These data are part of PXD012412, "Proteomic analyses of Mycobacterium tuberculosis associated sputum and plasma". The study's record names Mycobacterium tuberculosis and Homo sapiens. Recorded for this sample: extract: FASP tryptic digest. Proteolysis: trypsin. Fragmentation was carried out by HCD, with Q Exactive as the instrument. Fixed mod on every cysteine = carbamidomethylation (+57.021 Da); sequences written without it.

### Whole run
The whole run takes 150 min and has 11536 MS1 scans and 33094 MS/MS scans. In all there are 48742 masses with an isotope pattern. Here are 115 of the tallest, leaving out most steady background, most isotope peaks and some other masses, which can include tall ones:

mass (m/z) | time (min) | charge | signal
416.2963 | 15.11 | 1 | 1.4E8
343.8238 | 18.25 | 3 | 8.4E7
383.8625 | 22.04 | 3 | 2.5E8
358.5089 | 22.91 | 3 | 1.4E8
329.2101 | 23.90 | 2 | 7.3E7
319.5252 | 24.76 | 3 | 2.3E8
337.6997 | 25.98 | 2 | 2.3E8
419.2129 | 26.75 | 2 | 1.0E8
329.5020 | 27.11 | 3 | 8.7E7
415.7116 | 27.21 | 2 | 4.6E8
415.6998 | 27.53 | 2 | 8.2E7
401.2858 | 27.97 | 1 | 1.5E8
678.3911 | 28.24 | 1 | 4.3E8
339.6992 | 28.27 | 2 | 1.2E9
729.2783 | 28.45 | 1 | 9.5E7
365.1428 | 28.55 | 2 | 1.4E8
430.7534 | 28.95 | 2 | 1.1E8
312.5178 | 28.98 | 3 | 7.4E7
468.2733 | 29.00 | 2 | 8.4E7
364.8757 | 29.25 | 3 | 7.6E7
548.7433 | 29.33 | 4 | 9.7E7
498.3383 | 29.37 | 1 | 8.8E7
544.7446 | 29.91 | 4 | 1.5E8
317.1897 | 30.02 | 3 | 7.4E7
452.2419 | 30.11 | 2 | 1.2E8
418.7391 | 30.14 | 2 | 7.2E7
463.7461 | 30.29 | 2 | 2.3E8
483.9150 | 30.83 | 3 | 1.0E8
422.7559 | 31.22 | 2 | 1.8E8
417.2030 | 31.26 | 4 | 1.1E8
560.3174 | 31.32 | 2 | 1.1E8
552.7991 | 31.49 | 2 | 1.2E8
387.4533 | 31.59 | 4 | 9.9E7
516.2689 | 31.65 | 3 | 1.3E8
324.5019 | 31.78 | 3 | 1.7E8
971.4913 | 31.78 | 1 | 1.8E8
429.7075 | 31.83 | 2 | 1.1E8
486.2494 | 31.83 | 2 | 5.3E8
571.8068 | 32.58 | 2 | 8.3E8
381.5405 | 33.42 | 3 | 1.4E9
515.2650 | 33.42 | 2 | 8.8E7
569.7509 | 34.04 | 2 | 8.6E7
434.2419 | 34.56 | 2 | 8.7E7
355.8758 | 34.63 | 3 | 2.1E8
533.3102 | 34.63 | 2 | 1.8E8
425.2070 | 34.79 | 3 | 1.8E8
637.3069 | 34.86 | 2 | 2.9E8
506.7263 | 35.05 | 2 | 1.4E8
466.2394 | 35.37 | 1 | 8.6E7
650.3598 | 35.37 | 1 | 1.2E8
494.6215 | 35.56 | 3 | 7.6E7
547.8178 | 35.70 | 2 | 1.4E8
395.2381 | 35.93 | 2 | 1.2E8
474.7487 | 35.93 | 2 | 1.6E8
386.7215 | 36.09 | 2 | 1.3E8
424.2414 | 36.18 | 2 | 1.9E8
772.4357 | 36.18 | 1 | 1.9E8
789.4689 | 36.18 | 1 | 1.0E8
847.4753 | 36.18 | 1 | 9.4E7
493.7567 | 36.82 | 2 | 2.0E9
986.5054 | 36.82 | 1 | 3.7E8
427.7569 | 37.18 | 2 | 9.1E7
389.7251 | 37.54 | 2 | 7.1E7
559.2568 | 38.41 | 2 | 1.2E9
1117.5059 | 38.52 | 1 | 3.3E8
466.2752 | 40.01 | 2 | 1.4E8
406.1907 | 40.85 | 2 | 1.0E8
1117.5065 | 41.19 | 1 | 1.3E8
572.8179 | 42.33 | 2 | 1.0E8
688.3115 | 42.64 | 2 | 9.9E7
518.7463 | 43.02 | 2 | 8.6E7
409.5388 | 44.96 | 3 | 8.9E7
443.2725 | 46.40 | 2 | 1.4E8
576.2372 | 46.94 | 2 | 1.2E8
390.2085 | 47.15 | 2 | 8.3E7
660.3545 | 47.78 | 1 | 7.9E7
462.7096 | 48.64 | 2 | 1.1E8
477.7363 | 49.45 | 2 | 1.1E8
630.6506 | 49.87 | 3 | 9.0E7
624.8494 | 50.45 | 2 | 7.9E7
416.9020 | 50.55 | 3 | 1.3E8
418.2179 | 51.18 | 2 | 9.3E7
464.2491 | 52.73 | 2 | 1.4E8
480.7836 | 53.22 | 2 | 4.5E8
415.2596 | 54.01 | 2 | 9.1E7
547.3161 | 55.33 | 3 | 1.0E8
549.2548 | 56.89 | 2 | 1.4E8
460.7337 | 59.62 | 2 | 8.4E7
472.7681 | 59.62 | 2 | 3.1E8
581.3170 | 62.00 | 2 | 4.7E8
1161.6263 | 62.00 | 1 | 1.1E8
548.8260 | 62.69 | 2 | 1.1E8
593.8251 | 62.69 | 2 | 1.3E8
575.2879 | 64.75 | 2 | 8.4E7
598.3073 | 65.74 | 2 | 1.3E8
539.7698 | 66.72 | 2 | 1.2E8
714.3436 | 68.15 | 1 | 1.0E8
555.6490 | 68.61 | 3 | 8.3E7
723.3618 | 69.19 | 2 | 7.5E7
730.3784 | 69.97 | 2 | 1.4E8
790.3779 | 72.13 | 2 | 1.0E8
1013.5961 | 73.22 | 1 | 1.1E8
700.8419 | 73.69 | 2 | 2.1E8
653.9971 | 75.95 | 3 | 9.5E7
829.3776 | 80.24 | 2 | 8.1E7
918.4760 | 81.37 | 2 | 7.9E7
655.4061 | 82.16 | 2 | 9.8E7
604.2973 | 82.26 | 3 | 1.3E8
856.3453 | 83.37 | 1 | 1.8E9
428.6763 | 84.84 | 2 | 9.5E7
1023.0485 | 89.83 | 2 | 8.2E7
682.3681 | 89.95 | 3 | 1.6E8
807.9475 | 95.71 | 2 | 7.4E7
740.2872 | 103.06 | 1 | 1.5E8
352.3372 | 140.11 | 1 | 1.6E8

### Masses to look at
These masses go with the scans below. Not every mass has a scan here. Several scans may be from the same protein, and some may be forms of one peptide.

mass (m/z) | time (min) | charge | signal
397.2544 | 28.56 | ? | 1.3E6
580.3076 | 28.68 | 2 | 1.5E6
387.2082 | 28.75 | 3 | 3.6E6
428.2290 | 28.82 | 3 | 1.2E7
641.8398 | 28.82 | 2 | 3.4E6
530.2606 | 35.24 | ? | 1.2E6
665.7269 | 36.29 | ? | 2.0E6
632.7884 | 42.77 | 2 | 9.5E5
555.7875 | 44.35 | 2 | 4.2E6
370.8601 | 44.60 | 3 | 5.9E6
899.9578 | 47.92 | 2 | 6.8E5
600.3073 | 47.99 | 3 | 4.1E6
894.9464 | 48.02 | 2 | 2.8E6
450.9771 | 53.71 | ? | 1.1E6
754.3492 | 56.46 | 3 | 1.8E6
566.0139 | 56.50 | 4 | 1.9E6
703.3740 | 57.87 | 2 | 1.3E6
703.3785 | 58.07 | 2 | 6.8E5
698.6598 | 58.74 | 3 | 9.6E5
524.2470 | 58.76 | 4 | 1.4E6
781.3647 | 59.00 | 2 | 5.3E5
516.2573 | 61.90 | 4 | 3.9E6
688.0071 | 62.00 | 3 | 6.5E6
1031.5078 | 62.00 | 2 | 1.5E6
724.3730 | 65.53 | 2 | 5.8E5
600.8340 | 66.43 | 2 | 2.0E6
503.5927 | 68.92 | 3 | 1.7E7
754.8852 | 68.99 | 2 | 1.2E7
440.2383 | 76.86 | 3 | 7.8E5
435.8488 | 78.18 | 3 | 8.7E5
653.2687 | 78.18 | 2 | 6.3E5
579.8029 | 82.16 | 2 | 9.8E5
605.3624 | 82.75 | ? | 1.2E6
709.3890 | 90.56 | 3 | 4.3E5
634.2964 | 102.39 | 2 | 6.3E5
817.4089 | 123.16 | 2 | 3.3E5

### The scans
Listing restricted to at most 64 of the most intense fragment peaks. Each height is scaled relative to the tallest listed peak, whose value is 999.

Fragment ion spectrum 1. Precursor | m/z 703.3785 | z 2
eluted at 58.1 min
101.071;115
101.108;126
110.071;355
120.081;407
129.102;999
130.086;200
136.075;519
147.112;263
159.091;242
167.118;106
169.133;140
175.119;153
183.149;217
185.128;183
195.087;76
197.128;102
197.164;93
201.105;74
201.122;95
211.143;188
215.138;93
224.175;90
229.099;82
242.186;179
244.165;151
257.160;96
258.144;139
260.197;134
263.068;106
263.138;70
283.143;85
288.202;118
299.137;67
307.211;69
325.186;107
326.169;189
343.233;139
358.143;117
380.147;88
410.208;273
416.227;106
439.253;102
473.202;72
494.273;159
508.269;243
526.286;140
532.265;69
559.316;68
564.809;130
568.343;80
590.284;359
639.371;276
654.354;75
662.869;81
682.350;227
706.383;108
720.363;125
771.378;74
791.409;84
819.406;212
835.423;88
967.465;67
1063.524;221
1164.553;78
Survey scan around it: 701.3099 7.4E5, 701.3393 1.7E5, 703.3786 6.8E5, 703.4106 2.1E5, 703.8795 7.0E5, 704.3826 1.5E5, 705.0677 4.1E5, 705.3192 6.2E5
Assignment: KLTPMEFGNLQK
Estimated confidence: near certain, 99%
Fragment ions: y(1)-H2O at 129.102; F immonium at 120.081; y(1) at 147.112; b(6)-H2O at 682.350; y(9) at 1063.524; y(1)-NH3 at 130.086; b(2) at 242.186; b(3) at 343.233; y(2)-NH3 at 258.144; a(1) at 101.108; internal-PME at 358.143; Q immonium at 101.071; y(6) at 706.383; y(2)-H2O at 257.160; b(2)-H2O at 224.175; y(7) at 835.423; y(10) at 1164.553; y(9)++ at 532.265; y(5) at 559.316

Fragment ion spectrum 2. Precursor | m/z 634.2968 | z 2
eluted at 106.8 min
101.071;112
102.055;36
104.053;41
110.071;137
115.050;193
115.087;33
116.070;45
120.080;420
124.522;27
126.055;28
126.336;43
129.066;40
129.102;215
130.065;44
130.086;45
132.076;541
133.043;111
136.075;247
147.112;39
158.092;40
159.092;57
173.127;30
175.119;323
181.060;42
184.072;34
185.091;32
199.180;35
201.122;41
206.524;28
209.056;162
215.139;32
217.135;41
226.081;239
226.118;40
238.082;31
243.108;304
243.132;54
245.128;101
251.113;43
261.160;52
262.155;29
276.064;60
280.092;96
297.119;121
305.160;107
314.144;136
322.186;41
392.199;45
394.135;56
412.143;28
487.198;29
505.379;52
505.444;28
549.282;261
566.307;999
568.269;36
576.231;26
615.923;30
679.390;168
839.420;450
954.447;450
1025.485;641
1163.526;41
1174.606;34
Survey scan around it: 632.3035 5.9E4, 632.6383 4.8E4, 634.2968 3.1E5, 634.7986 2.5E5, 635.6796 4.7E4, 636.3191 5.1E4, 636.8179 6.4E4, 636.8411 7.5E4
Assignment: NQADCIPFFR
Estimated confidence: near certain, 99%
Fragment ions: y(4) at 566.307; y(8) at 1025.485; y(6) at 839.420; y(7) at 954.447; F immonium at 120.080; y(1) at 175.119; b(2) at 243.108; y(4)-NH3 at 549.282; b(2)-NH3 at 226.081; y(5) at 679.390; b(3) at 314.144; b(3)-NH3 at 297.119; Q immonium at 101.071; C(cam) immonium at 133.043; y(2)-NH3 at 305.160; internal-PF at 245.128; internal-DC at 276.064; y(2) at 322.186; internal-PF-CO at 217.135; y(1)-NH3 at 158.092; y(9)-H2O++ at 568.269; b(4)-NH3 at 412.143

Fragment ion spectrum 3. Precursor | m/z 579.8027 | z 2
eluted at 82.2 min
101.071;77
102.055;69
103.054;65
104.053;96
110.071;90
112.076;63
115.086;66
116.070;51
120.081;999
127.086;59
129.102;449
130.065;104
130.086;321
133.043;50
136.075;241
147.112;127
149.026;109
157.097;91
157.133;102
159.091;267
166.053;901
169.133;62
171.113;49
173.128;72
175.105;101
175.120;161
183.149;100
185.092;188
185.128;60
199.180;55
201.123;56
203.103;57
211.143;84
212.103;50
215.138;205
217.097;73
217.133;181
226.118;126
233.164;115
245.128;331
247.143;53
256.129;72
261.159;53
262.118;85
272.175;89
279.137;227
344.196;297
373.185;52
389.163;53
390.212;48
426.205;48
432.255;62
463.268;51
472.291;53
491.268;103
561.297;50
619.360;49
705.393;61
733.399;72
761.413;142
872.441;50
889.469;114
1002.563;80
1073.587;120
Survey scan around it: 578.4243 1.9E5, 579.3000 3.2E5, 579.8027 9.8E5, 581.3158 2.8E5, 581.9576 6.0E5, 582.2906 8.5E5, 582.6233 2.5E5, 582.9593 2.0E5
Assignment: FNKPFVFLM[Oxidation]
Estimated confidence: near certain, 99%
Fragment ions: F immonium at 120.081; y(1) at 166.053; internal-PFV at 344.196; y(2) at 279.137; y(2)-CH4SO at 215.138; M immonium at 104.053; b(2) at 262.118; b(6) at 733.399; y(1)-CH4SO at 102.055; y(6)-CH4SO at 705.393; internal-KPFV at 472.291; b(3)-NH3 at 373.185; y(3) at 426.205; b(3) at 390.212

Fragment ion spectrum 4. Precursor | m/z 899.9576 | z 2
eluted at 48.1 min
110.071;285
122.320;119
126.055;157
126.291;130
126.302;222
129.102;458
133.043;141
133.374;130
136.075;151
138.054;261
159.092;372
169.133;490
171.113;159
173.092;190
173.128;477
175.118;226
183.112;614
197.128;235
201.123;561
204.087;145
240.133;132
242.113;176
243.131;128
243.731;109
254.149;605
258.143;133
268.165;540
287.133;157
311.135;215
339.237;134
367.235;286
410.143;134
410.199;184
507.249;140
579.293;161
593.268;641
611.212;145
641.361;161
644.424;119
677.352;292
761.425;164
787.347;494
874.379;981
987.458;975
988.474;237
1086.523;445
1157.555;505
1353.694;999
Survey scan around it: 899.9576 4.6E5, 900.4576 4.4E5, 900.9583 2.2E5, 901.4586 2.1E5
Assignment: VTASSPVAVLSGHSCAQK
Estimated confidence: very likely, 90%
Fragment ions: y(13) at 1353.694; y(8) at 874.379; y(9) at 987.458; y(5) at 593.268; b(2)-H2O at 183.112; b(3)-H2O at 254.149; b(2) at 201.123; internal-PVA at 268.165; y(11) at 1157.555; y(7) at 787.347; internal-PV-CO at 169.133; a(2) at 173.128; y(1)-H2O at 129.102; y(10) at 1086.523; y(13)++ at 677.352; internal-PVAV at 367.235; H immonium at 110.071; internal-PV at 197.128; internal-TA at 173.092; y(11)++ at 579.293; internal-VA at 171.113; C(cam) immonium at 133.043; y(2)-NH3 at 258.143

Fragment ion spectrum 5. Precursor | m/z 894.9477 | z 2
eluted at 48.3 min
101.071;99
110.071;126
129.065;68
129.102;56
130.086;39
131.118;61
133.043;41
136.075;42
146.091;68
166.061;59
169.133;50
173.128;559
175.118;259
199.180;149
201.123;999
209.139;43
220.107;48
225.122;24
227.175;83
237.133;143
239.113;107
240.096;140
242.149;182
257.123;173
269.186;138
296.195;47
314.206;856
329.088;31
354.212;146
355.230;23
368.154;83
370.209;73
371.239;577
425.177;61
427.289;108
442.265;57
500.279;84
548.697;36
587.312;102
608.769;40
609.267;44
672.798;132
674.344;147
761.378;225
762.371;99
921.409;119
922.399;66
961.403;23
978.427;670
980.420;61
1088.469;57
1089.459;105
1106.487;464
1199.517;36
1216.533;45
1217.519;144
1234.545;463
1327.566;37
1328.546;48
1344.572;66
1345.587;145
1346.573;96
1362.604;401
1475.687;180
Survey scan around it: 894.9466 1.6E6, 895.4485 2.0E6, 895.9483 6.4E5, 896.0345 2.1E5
Assignment: SLIIQQQGCSSSEPVR
Estimated confidence: near certain, 99%
Fragment ions: b(2) at 201.123; b(3) at 314.206; y(9) at 978.427; y(3) at 371.239; a(2) at 173.128; y(10) at 1106.487; y(11) at 1234.545; y(12) at 1362.604; y(1) at 175.118; y(7) at 761.378; internal-IQ at 242.149; y(13) at 1475.687; internal-QQ at 257.123; internal-LI-CO at 199.180; y(6) at 674.344; y(3)-NH3 at 354.212; y(12)-NH3 at 1345.587; y(11)-NH3 at 1217.519; y(12)-H2O++ at 672.798; y(8) at 921.409; b(4) at 427.289; y(10)-NH3 at 1089.459; y(5) at 587.312; Q immonium at 101.071; y(4) at 500.279; internal-LI at 227.175; internal-IQQ at 370.209; y(10)-H2O at 1088.469; b(3)-H2O at 296.195; y(11)-H2O at 1216.533; y(11)-NH3++ at 609.267; C(cam) immonium at 133.043; y(11)-H2O++ at 608.769; y(9)-NH3 at 961.403; internal-IIQ at 355.230

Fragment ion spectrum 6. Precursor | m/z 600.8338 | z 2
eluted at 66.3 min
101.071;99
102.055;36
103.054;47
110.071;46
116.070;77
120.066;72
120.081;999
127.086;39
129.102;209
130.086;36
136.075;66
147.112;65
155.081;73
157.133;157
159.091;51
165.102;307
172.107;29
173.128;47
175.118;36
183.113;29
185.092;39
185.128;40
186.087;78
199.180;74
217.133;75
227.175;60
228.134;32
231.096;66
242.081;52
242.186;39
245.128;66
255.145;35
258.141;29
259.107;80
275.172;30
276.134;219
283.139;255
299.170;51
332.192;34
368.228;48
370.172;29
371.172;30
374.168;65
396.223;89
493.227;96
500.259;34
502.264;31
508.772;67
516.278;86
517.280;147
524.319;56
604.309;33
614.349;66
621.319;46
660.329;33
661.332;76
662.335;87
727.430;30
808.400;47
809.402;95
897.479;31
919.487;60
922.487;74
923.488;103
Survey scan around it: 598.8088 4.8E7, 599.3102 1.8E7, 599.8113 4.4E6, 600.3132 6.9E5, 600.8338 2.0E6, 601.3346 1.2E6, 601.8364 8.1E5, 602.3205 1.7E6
Assignment: ALPGQLKPFET
Estimated confidence: likely, 65%
Fragment ions: F immonium at 120.081; internal-PGQ at 283.139; a(2) at 157.133; Q immonium at 101.071; y(4) at 493.227; internal-LPGQ at 396.223; y(1) at 120.066; y(9)++ at 508.772; y(2)-H2O at 231.096; internal-PFE at 374.168; y(8) at 919.487; internal-PGQLK at 524.319; internal-GQL at 299.170; y(5) at 621.319; b(2) at 185.128; y(1)-H2O at 102.055; y(9)-NH3++ at 500.259; internal-KPFE at 502.264

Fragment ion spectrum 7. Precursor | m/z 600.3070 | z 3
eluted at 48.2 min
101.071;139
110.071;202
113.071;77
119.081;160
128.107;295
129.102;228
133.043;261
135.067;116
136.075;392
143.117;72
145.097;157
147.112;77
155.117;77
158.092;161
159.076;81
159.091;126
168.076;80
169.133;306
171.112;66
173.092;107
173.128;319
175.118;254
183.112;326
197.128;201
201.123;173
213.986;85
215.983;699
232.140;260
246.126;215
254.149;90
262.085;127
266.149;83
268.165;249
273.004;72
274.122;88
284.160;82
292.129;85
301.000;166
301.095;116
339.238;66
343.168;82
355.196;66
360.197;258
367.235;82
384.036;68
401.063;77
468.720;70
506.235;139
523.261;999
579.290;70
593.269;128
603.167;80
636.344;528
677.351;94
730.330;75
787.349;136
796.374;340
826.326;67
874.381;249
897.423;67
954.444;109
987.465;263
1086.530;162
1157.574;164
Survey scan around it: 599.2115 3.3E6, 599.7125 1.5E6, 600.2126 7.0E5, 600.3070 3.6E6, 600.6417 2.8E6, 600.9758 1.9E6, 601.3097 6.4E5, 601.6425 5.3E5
The same neutral mass as scan 4, at another charge and at about the same time. Shared peaks include scan 4's y(5), y(7), y(8), y(9), y(10), y(11), y(11)++ and y(13)++.
Assignment: VTASSPVAVLSGHSCAQK
Estimated confidence: near certain, 99%
Fragment ions: b(2)-H2O at 183.112; a(2) at 173.128; y(9) at 987.465; C(cam) immonium at 133.043; internal-PVA at 268.165; y(8) at 874.381; y(1)-H2O at 129.102; H immonium at 110.071; b(2) at 201.123; y(11) at 1157.574; y(10) at 1086.530; y(4) at 506.235; Q immonium at 101.071; y(7) at 787.349; y(5) at 593.269; y(13)++ at 677.351; b(3)-H2O at 254.149; internal-SPV-H2O at 266.149; internal-PVAV at 367.235; internal-SPV at 284.160; y(1) at 147.112; y(6) at 730.330; y(11)++ at 579.290; internal-SPVA at 355.196

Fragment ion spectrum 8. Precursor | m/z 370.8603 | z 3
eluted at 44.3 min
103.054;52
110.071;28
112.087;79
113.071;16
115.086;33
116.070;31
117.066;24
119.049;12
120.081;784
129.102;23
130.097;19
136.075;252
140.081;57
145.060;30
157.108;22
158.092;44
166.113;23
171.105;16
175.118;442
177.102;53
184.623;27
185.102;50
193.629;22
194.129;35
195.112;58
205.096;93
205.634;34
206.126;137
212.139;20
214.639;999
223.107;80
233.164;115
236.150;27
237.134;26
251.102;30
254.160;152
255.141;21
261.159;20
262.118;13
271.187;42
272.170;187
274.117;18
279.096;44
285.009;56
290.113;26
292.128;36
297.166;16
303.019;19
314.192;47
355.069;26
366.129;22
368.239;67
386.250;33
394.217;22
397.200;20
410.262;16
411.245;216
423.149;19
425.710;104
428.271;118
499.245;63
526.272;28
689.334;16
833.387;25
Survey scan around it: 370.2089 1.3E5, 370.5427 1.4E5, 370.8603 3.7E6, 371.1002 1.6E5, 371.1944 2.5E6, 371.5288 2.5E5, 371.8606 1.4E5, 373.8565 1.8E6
Assignment: IFGSYDPRR
Estimated confidence: near certain, 99%
Fragment ions: y(3)++ at 214.639; F immonium at 120.081; y(1) at 175.118; Y immonium at 136.075; y(3)-NH3 at 411.245; internal-PR at 254.160; y(3)-NH3++ at 206.126; y(3) at 428.271; a(2) at 233.164; y(7)++ at 425.710; internal-FG at 205.096; internal-SY-CO at 223.107; R-NH3 immonium at 112.087; y(8)++ at 499.245; internal-FG-CO at 177.102; y(2)-NH3 at 314.192; y(1)-NH3 at 158.092; internal-YD at 279.096; internal-FGS at 292.128; internal-SY at 251.102; internal-GS at 145.060; y(4)-NH3 at 526.272; y(7)-NH3 at 833.387; internal-GS-CO at 117.066; y(2)++ at 166.113; internal-SYD at 366.129; y(1)-H2O at 157.108; b(2) at 261.159; y(6)++ at 397.200; internal-GSYD at 423.149; internal-FGS-H2O at 274.117; y(3)-H2O at 410.262; y(5)-NH3 at 689.334

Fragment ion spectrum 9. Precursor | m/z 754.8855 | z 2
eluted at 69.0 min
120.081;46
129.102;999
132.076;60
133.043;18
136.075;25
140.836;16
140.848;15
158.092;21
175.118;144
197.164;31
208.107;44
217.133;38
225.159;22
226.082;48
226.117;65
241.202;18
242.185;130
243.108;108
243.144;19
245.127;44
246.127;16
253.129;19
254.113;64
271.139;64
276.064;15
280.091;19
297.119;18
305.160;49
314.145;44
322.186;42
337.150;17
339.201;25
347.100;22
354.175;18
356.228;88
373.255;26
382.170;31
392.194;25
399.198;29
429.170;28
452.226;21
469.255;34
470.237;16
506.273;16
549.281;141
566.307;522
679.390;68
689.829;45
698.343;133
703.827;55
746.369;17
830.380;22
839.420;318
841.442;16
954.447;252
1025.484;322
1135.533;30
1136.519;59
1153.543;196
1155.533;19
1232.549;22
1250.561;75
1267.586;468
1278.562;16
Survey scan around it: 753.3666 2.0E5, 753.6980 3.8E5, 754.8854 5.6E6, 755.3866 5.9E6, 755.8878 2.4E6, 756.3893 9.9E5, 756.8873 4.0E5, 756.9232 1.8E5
Against scan 2, the neutral mass is about 241.18 Da heavier. Shared peaks include scan 2's y(1), y(2), y(4), y(5), y(6), y(7) and y(8).
Assignment: IKNQADCIPFFR
Estimated confidence: near certain, 99%
Fragment ions: y(4) at 566.307; y(10) at 1267.586; y(8) at 1025.484; y(6) at 839.420; y(7) at 954.447; y(9) at 1153.543; y(1) at 175.118; y(4)-NH3 at 549.281; y(11)++ at 698.343; b(2) at 242.185; internal-NQ at 243.108; b(3) at 356.228; y(10)-NH3 at 1250.561; y(5) at 679.390; y(9)-NH3 at 1136.519; y(2)-NH3 at 305.160; F immonium at 120.081; y(11)-NH3++ at 689.829; internal-PF at 245.127; internal-NQA at 314.145; y(2) at 322.186; internal-PF-CO at 217.133; y(3) at 469.255; y(9)-H2O at 1135.533; internal-NQAD at 429.170; b(3)-NH3 at 339.201; internal-PFF at 392.194; internal-ADC at 347.100; b(7) at 830.380; b(2)-NH3 at 225.159; y(3)-NH3 at 452.226; y(1)-NH3 at 158.092; internal-KN at 243.144; C(cam) immonium at 133.043; precursor-NH3++ at 746.369; internal-DC at 276.064

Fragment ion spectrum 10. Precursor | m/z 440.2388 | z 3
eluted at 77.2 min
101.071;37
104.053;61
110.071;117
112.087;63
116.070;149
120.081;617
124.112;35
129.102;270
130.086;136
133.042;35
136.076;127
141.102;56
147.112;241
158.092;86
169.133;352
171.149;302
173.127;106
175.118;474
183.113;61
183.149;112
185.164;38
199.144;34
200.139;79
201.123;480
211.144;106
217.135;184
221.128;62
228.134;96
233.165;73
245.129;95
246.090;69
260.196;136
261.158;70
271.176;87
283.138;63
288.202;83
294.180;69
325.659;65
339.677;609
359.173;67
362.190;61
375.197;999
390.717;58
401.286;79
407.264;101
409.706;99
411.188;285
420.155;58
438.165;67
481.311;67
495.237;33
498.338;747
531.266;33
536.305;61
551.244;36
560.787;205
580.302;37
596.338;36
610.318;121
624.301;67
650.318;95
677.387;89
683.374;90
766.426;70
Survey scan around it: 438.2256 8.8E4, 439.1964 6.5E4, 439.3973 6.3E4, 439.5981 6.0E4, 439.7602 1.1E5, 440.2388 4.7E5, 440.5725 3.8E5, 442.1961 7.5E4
Assignment: VVLEGGIDPILR with a calcium ion in place of two protons (+37.947 Da) (unlocalised)
Estimated confidence: very likely, 90%
Fragment ions: y(4) at 498.338; y(1) at 175.118; a(2) at 171.149; y(10)++ at 560.787; y(11)++ at 610.318; internal-GGI at 228.134; y(2)-NH3 at 271.176; y(1)-NH3 at 158.092; y(2) at 288.202; y(3) at 401.286; y(4)-NH3 at 481.311; R-NH3 immonium at 112.087; y(5)-NH3 at 596.338; b(2) at 199.144; y(9)-H2O++ at 495.237

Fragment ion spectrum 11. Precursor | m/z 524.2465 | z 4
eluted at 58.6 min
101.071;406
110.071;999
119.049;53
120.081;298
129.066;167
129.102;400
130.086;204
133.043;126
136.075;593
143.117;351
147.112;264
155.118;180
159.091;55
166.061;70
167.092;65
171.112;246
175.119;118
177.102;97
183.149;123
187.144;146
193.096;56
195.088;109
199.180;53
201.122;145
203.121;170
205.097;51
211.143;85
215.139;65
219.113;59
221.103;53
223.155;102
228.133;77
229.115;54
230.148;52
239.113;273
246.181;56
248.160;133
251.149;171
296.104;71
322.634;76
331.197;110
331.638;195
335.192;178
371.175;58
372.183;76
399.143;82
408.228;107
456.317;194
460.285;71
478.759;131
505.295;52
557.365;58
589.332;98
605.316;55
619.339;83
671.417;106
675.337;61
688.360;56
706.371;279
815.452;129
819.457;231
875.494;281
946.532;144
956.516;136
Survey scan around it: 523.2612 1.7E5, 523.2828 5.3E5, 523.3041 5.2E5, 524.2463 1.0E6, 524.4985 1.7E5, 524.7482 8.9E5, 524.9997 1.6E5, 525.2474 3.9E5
Assignment: GATHCYDGYIHLSGGGLSTK
Estimated confidence: very likely, 90%
Fragment ions: H immonium at 110.071; Y immonium at 136.075; a(2) at 101.071; y(1)-H2O at 129.102; internal-GL-CO at 143.117; y(8) at 706.371; internal-TH at 239.113; y(1) at 147.112; internal-GL at 171.112; y(9) at 819.457; y(1)-NH3 at 130.086; y(3) at 335.192; internal-IH at 251.149; b(2) at 129.066; internal-LS at 201.122; y(10) at 956.516; y(2) at 248.160; y(10)++ at 478.759; C(cam) immonium at 133.043; internal-IH-CO at 223.155; y(7) at 619.339; internal-THC at 399.143; internal-GGL at 228.133; y(8)-H2O at 688.360; internal-TH-H2O at 221.103; y(2)-H2O at 230.148; y(5) at 505.295

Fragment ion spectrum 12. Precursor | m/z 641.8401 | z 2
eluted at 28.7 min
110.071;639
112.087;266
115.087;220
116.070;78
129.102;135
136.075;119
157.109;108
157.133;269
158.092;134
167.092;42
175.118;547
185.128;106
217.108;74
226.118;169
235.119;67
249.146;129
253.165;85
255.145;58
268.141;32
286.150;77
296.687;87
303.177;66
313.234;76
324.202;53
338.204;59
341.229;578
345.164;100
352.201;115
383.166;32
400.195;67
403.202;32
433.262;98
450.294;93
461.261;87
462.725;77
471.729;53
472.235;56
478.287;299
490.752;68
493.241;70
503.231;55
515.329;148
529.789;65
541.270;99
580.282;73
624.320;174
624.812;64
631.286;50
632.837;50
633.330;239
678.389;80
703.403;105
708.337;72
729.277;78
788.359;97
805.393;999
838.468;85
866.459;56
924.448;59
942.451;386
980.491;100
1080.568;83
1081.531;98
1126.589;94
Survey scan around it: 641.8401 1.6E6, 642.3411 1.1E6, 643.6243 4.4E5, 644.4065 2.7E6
Assignment: AIRHPQYNQR
Estimated confidence: near certain, 99%
Fragment ions: y(6) at 805.393; H immonium at 110.071; b(3) at 341.229; y(1) at 175.118; y(7) at 942.451; b(4) at 478.287; a(2) at 157.133; R-NH3 immonium at 112.087; precursor-NH3++ at 633.330; internal-PQ at 226.118; y(1)-NH3 at 158.092; Y immonium at 136.075; b(6)++ at 352.201; y(1)-H2O at 157.109; b(2) at 185.128; b(6) at 703.403; y(8)-NH3++ at 541.270; y(8)-NH3 at 1081.531; y(6)-NH3 at 788.359; a(4) at 450.294; b(4)-NH3 at 461.261; a(7) at 838.468; y(2)-NH3 at 286.150; a(3) at 313.234; y(4) at 580.282; y(5) at 708.337; b(8)++ at 490.752; internal-HP at 235.119; y(3)-NH3 at 400.195; y(2) at 303.177; b(7) at 866.459; y(7)++ iso1 at 472.235; y(7)++ at 471.729; b(3)-NH3 at 324.202; internal-PQYNQ at 631.286; precursor-H2O++ at 632.837; y(6)++ at 403.202

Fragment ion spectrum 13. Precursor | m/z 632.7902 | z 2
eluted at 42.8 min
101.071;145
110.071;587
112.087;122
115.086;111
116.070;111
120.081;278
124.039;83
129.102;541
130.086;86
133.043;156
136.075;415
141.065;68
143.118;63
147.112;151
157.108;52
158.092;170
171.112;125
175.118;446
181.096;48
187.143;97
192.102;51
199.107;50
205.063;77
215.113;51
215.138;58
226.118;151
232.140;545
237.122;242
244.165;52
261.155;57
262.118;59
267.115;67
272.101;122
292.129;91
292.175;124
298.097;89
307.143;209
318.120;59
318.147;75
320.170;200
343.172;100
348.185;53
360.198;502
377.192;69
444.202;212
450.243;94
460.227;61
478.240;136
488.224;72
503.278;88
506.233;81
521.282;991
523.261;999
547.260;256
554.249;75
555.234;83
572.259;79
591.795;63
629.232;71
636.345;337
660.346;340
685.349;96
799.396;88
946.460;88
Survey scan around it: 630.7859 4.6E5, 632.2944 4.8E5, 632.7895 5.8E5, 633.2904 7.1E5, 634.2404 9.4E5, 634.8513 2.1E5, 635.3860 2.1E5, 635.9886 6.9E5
Assignment: LGM[Oxidation]FN[Deamidated]IQHCK
Estimated confidence: toss-up, 60%
Not ruled out: LGM[Oxidation]FNIQHCK with an M+1 precursor - long shot, 20%
Fragment ions, taking the likeliest candidate: H immonium at 110.071; y(1)-H2O at 129.102; F immonium at 120.081; y(3) at 444.202; y(2) at 307.143; C(cam) immonium at 133.043; y(1) at 147.112; Q immonium at 101.071; b(2) at 171.112; y(5)++ at 343.172; y(5) at 685.349; y(1)-NH3 at 130.086; y(4)-NH3 at 555.234; y(4) at 572.259; y(4)-H2O at 554.249; b(3) at 318.147; a(2) at 143.118

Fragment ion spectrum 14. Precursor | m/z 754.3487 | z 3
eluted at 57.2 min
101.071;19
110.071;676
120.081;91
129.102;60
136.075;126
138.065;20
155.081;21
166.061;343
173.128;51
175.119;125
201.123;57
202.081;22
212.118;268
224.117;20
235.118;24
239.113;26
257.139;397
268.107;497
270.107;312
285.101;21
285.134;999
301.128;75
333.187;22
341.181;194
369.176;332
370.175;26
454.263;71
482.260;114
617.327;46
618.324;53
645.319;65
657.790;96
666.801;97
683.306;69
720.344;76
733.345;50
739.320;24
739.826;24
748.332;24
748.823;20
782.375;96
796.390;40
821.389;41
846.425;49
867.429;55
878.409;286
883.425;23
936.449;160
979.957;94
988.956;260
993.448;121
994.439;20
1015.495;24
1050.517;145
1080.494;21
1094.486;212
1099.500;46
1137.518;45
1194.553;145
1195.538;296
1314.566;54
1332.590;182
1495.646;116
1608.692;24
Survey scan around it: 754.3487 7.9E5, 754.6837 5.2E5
Assignment: FHPGDVIYHTTDGTGGCISAR
Estimated confidence: near certain, 99%
Fragment ions: b(2) at 285.134; H immonium at 110.071; a(2) at 257.139; internal-PGDV at 369.176; internal-PGD at 270.107; y(12) at 1195.538; y(9) at 878.409; y(19)++ at 988.956; y(11) at 1094.486; y(13) at 1332.590; Y immonium at 136.075; y(1) at 175.119; y(10) at 993.448; y(14) at 1495.646; internal-PGDVI at 482.260; y(13)++ at 666.801; y(13)-H2O++ at 657.790; y(19)-H2O++ at 979.957; F immonium at 120.081; y(7) at 720.344; internal-YH at 301.128; b(12)-H2O++ at 683.306; y(6)-H2O at 645.319; internal-IS at 201.123; y(13)-H2O at 1314.566; internal-IS-CO at 173.128; y(8) at 821.389; internal-HT at 239.113; y(14)-NH3++ at 739.826; y(14)-H2O++ at 739.320; y(14)++ at 748.332; internal-HP at 235.118; y(3) at 333.187; internal-PG at 155.081

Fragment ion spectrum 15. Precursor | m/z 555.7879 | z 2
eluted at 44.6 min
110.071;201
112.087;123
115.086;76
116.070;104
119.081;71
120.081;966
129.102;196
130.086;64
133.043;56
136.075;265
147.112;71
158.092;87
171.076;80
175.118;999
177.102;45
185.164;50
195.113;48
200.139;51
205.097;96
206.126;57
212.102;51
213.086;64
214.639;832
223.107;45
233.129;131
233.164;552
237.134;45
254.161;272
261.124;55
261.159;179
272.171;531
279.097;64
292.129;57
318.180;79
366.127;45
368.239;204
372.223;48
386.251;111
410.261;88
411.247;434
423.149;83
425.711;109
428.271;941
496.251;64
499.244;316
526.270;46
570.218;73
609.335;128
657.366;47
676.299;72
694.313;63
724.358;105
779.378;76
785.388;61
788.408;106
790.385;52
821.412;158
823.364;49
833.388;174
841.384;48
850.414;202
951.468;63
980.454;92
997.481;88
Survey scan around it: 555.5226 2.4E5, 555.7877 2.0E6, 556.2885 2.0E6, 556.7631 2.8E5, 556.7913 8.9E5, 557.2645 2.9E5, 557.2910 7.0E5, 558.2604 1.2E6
The same neutral mass as scan 8, in a different charge state and at about the same time. The peaks in common include that scan's b(2), y(1), y(3), y(7)++ and y(8)++.
Assignment: IFGSYDPRR
Estimated confidence: near certain, 99%
Fragment ions: y(1) at 175.118; F immonium at 120.081; y(3) at 428.271; a(2) at 233.164; y(3)-NH3 at 411.247; y(8)++ at 499.244; internal-PR at 254.161; Y immonium at 136.075; y(7) at 850.414; b(2) at 261.159; y(7)-NH3 at 833.388; R-NH3 immonium at 112.087; y(7)++ at 425.711; internal-FG at 205.097; y(8)-NH3 at 980.454; y(8) at 997.481; y(3)-H2O at 410.261; y(1)-NH3 at 158.092; internal-GSYD at 423.149; b(3) at 318.180; internal-YD at 279.097; internal-DP at 213.086; internal-FGS at 292.129; y(4)-NH3 at 526.270; internal-SYD at 366.127; internal-FG-CO at 177.102

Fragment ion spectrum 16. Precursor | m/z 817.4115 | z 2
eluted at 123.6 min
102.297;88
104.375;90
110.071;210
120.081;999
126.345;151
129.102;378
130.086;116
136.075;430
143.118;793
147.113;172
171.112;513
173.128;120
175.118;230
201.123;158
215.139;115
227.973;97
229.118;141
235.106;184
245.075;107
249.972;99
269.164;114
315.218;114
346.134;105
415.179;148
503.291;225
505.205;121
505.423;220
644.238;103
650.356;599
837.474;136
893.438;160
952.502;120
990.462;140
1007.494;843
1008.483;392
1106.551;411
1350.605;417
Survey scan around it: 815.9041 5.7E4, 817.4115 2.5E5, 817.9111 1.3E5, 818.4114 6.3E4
Assignment: GLIDEVNQDFTNRI
Estimated confidence: near certain, 99%
Fragment ions: F immonium at 120.081; y(8) at 1007.494; a(2) at 143.118; y(5) at 650.356; b(2) at 171.112; y(11) at 1350.605; y(9) at 1106.551; y(4) at 503.291; y(7) at 893.438; internal-ID-CO at 201.123; internal-ID at 229.118; y(8)-NH3 at 990.462; internal-DE at 245.075

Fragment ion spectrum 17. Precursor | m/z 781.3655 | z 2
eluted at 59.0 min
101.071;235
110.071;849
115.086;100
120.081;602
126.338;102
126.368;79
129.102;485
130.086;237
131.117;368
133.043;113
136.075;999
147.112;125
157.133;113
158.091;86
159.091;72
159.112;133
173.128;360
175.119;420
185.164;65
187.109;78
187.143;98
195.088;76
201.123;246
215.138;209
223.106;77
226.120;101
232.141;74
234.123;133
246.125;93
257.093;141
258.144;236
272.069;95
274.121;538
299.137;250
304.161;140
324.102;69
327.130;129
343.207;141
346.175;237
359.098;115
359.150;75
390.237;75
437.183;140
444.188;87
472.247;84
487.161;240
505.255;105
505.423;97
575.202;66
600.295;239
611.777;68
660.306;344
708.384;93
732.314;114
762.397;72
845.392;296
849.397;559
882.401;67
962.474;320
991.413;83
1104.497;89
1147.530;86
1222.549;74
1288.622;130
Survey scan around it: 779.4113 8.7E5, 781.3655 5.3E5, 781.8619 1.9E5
Assignment: LCYYIGATDDAATK
Estimated confidence: likely, 80%
Fragment ions: Y immonium at 136.075; y(9) at 849.397; b(2) at 274.121; y(1)-H2O at 129.102; y(10) at 962.474; internal-CYY at 487.161; y(1)-NH3 at 130.086; b(3) at 437.183; y(12) at 1288.622; y(1) at 147.112; C(cam) immonium at 133.043; y(5) at 505.255; a(2) at 246.125; y(4) at 390.237

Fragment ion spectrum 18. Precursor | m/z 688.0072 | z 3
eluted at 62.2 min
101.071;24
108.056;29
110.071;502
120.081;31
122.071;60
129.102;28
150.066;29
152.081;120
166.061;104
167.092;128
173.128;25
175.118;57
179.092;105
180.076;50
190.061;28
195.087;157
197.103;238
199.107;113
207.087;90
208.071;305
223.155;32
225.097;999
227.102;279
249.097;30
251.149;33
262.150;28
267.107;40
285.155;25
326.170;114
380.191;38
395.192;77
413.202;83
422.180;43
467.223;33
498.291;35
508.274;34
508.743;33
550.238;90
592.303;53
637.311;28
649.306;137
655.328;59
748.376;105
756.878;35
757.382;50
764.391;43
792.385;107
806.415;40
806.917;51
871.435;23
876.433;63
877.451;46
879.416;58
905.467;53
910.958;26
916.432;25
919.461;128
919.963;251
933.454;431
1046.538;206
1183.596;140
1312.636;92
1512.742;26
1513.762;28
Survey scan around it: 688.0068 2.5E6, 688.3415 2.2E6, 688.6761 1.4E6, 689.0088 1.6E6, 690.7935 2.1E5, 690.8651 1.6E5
Assignment: SHPEVSIEHLGQVVQCSR
Estimated confidence: near certain, 99%
Fragment ions: b(2) at 225.097; H immonium at 110.071; y(8) at 933.454; internal-PE at 227.102; y(16)++ iso1 at 919.963; a(2) at 197.103; y(9) at 1046.538; y(10) at 1183.596; y(5) at 649.306; y(16)++ at 919.461; internal-PEV at 326.170; internal-PE-CO at 199.107; y(6) at 748.376; y(11) at 1312.636; b(2)-H2O at 207.087; y(4) at 550.238; internal-PEVS at 413.202; y(7) at 876.433; internal-PEVSIE at 655.328; b(8) at 879.416; y(1) at 175.118; y(10)++ at 592.303; y(14)++ iso1 at 806.917; y(13)++ iso1 at 757.382; y(3) at 422.180; y(4)-NH3++ at 267.107; y(14)++ at 806.415; internal-IEH at 380.191; y(13)++ at 756.878; b(9)++ at 508.743; internal-SIEH at 467.223; internal-HL at 251.149; internal-HL-CO at 223.155; y(2) at 262.150; y(13) at 1512.742; internal-GQV at 285.155; y(8)-NH3 at 916.432; Q immonium at 101.071

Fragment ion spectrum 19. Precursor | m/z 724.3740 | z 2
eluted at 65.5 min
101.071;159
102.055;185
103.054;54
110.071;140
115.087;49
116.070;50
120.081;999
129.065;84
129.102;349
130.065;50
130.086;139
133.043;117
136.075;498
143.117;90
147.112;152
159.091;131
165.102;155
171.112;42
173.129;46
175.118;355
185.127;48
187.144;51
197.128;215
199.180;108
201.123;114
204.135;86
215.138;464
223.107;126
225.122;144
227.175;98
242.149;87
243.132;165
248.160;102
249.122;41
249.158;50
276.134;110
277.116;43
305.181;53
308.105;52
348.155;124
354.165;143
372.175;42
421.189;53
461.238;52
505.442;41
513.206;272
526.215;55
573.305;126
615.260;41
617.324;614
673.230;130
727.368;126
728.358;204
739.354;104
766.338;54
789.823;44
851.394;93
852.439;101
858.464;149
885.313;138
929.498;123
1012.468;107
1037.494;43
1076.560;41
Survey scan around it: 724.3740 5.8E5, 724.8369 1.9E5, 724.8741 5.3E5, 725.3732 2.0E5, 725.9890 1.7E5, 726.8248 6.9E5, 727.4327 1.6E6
Assignment: ELEFAIQPNTTGK
Estimated confidence: near certain, 99%
Fragment ions: F immonium at 120.081; y(6) at 617.324; a(2) at 215.138; y(1)-H2O at 129.102; y(7)-NH3 at 728.358; a(1) at 102.055; b(2) at 243.132; Q immonium at 101.071; y(1) at 147.112; y(8) at 858.464; b(2)-H2O at 225.122; b(3)-H2O at 354.165; y(1)-NH3 at 130.086; y(7)-H2O at 727.368; internal-EFA at 348.155; y(9) at 929.498; internal-IQ at 242.149; y(2) at 204.135; y(3) at 305.181; internal-LEFA at 461.238; internal-AI at 185.127; internal-EF at 277.116; b(3) at 372.175; internal-EF-CO at 249.122; y(10) at 1076.560

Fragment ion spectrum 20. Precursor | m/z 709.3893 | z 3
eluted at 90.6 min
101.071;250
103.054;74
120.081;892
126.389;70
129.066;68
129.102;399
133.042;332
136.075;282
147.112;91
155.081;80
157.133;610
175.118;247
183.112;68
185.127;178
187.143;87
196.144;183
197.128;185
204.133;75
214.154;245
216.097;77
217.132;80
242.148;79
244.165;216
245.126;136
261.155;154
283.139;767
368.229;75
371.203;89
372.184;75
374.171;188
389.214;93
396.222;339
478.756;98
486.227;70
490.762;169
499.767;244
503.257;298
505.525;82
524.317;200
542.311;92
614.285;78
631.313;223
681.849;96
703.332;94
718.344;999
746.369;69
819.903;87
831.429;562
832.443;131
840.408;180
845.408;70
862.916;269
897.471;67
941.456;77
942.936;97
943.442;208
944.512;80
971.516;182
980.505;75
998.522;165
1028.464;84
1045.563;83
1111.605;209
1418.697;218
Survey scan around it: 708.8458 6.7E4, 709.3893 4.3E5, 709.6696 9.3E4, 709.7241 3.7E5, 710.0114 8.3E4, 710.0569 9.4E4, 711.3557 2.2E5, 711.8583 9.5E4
Assignment: ALPGQLKPFETLLSQNQGGK
Estimated confidence: near certain, 99%
Fragment ions: y(7) at 718.344; F immonium at 120.081; internal-PGQ at 283.139; a(2) at 157.133; y(8) at 831.429; y(1)-H2O at 129.102; internal-LPGQ at 396.222; y(5) at 503.257; Q immonium at 101.071; y(6) at 631.313; internal-PGQLK at 524.317; internal-PFE at 374.171; y(18)++ at 971.516; b(2) at 185.127; y(3) at 261.155; y(4) at 389.214; y(1) at 147.112; y(4)-H2O at 371.203; y(10) at 1045.563; y(9) at 944.512; y(6)-NH3 at 614.285; y(4)-NH3 at 372.184; y(2) at 204.133; y(5)-NH3 at 486.227

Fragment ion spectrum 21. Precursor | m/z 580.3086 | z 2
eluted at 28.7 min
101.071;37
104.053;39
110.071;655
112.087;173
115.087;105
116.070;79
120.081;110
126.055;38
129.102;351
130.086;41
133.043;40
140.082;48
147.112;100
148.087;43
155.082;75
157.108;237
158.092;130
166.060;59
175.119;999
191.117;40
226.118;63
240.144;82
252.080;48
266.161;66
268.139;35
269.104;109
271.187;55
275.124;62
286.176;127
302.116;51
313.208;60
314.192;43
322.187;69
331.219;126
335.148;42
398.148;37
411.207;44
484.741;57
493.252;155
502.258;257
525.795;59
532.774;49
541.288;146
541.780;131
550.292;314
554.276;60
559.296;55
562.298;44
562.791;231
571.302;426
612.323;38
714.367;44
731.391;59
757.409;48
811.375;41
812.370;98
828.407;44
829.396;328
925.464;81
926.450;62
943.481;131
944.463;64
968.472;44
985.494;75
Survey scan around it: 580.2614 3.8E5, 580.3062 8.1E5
Assignment: RQICVGDRR
Estimated confidence: near certain, 99%
Fragment ions: y(1) at 175.119; precursor-H2O++ at 571.302; b(7) at 829.396; y(8)++ at 502.258; y(1)-H2O at 157.108; R-NH3 immonium at 112.087; b(8)++ at 493.252; y(1)-NH3 at 158.092; y(2) at 331.219; b(7)-NH3 at 812.370; b(8) at 985.494; y(2)-H2O at 313.208; b(8)-NH3++ at 484.741; b(8)-NH3 at 968.472; b(6) at 714.367; y(2)-NH3 at 314.192; C(cam) immonium at 133.043; Q immonium at 101.071; b(2)-NH3 at 268.139

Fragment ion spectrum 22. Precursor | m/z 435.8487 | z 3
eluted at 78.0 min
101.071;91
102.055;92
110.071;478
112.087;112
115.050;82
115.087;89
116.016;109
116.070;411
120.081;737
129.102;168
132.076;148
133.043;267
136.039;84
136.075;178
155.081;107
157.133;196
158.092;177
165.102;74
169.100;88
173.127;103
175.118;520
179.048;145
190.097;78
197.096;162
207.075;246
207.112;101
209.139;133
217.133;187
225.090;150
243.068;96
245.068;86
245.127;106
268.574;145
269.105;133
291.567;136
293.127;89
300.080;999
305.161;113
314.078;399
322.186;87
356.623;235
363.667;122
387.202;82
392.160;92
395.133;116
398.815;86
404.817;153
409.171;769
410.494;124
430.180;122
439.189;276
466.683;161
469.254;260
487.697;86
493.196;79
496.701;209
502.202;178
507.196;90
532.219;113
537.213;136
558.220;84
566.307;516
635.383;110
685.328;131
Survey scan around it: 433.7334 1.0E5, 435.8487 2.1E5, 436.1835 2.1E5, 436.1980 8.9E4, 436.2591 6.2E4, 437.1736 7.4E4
Relative to scan 2, this peptide measures about 37.95 Da heavier. The peaks in common include scan 2's y(1), y(2) and y(4).
Assignment: NQADCIPFFR with a calcium ion in place of two protons (+37.947 Da); the site is not settled
Estimated confidence: very likely, 90%
Fragment ions: F immonium at 120.081; y(1) at 175.118; y(4) at 566.307; C(cam) immonium at 133.043; y(3) at 469.254; y(7)++ at 496.701; y(1)-NH3 at 158.092; y(2)-NH3 at 305.161; y(8)++ at 532.219; R-NH3 immonium at 112.087; Q immonium at 101.071; y(2) at 322.186; y(7)-H2O++ at 487.697

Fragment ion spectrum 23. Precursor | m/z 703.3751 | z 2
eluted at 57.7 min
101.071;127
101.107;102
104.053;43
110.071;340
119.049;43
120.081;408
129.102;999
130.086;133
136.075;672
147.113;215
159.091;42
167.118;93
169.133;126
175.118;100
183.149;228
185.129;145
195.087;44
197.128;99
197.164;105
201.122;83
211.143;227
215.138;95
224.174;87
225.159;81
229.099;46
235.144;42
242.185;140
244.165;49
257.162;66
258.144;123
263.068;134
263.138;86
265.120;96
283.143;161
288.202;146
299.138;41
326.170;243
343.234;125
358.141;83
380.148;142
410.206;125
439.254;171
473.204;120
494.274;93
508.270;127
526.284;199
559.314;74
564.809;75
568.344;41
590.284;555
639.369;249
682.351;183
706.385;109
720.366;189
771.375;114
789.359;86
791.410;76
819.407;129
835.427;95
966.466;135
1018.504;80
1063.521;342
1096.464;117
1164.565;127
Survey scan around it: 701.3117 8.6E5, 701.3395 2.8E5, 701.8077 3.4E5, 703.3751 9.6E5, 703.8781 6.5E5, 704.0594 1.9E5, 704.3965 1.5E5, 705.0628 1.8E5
Same precursor as scan 1 and at about the same time. The peaks in common include that scan's b(2), b(3), y(1), y(5), y(6), y(7), y(9) and y(10).
Assignment: KLTPMEFGNLQK
Estimated confidence: near certain, 99%
Fragment ions: y(1)-H2O at 129.102; F immonium at 120.081; y(9) at 1063.521; y(1) at 147.113; b(6)-H2O at 682.351; b(2) at 242.185; y(8) at 966.466; y(1)-NH3 at 130.086; y(10) at 1164.565; Q immonium at 101.071; b(3) at 343.234; y(2)-NH3 at 258.144; y(6) at 706.385; a(1) at 101.107; y(7) at 835.427; b(2)-H2O at 224.174; internal-PME at 358.141; b(2)-NH3 at 225.159; b(9) at 1018.504; y(5) at 559.314; M immonium at 104.053

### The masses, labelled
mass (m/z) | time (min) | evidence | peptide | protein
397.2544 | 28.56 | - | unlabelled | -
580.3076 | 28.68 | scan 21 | RQICVGDRR | CTSG
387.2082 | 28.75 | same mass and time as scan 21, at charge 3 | RQICVGDRR | CTSG
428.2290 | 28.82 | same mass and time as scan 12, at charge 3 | AIRHPQYNQR | CTSG
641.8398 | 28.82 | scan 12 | AIRHPQYNQR | CTSG
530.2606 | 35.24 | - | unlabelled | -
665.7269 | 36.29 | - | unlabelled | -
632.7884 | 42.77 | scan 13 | LGM[Oxidation]FN[Deamidated]IQHCK (uncertain) | SERPINA1
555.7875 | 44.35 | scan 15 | IFGSYDPRR | CTSG
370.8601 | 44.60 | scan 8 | IFGSYDPRR | CTSG
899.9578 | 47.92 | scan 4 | VTASSPVAVLSGHSCAQK | FCGBP
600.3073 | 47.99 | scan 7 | VTASSPVAVLSGHSCAQK | FCGBP
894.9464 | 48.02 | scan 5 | SLIIQQQGCSSSEPVR | MUC5AC
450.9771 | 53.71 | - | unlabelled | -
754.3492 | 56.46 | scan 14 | FHPGDVIYHTTDGTGGCISAR | MUC5AC
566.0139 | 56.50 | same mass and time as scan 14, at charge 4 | FHPGDVIYHTTDGTGGCISAR | MUC5AC
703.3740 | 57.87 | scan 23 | KLTPMEFGNLQK | MUC5AC
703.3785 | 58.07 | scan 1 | KLTPMEFGNLQK | MUC5AC
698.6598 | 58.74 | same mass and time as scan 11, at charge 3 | GATHCYDGYIHLSGGGLSTK | CD177
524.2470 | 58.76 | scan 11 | GATHCYDGYIHLSGGGLSTK | CD177
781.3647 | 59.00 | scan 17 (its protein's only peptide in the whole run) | LCYYIGATDDAATK (uncertain) | MANF, if the peptide is right (rests on one peptide)
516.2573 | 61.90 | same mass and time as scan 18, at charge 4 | SHPEVSIEHLGQVVQCSR | MUC5AC
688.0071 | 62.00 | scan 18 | SHPEVSIEHLGQVVQCSR | MUC5AC
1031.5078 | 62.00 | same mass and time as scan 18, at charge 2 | SHPEVSIEHLGQVVQCSR | MUC5AC
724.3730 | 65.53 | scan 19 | ELEFAIQPNTTGK | MSN (or a close relative)
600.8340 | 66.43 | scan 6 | ALPGQLKPFET (uncertain) | GSTP1, if the peptide is right
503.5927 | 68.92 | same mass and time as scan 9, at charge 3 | IKNQADCIPFFR | MPO
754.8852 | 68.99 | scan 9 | IKNQADCIPFFR | MPO
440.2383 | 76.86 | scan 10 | VVLEGGIDPILR with a calcium ion in place of two protons (+37.947 Da); the site is not settled | MPO
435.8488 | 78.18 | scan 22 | NQADCIPFFR plus a calcium ion in place of two protons (+37.947 Da), site not determined | MPO
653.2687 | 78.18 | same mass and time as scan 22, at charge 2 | NQADCIPFFR, carrying a calcium ion in place of two protons (+37.947 Da) at an undetermined site | MPO
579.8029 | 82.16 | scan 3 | FNKPFVFLM[Oxidation] | SERPINA1
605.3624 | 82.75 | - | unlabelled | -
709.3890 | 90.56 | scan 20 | ALPGQLKPFETLLSQNQGGK | GSTP1
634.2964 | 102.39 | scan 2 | NQADCIPFFR | MPO
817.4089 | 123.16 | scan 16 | GLIDEVNQDFTNRI | FGA

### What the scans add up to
- Scans 1, 5, 14, 18 and 23: 4 peptides of Mucin-5AC (MUC5AC, P98088). These scans cover residues 229-240, 1284-1304, 1796-1813 and 5538-5553 of its 5654 residues.
- Scans 2, 9, 10 and 22: 3 peptides of Myeloperoxidase (MPO, P05164). These scans cover residues 303-314 and 537-548 of its 745 residues.
- Scans 3 and 13: 2 peptides of Alpha-1-antitrypsin (SERPINA1, P01009). These scans cover residues 248-257 and 390-398 of its 418 residues.
- Scans 8, 12, 15 and 21: 3 peptides of Cathepsin G (CTSG, P08311). These scans cover residues 94-103 and 175-191 of its 255 residues.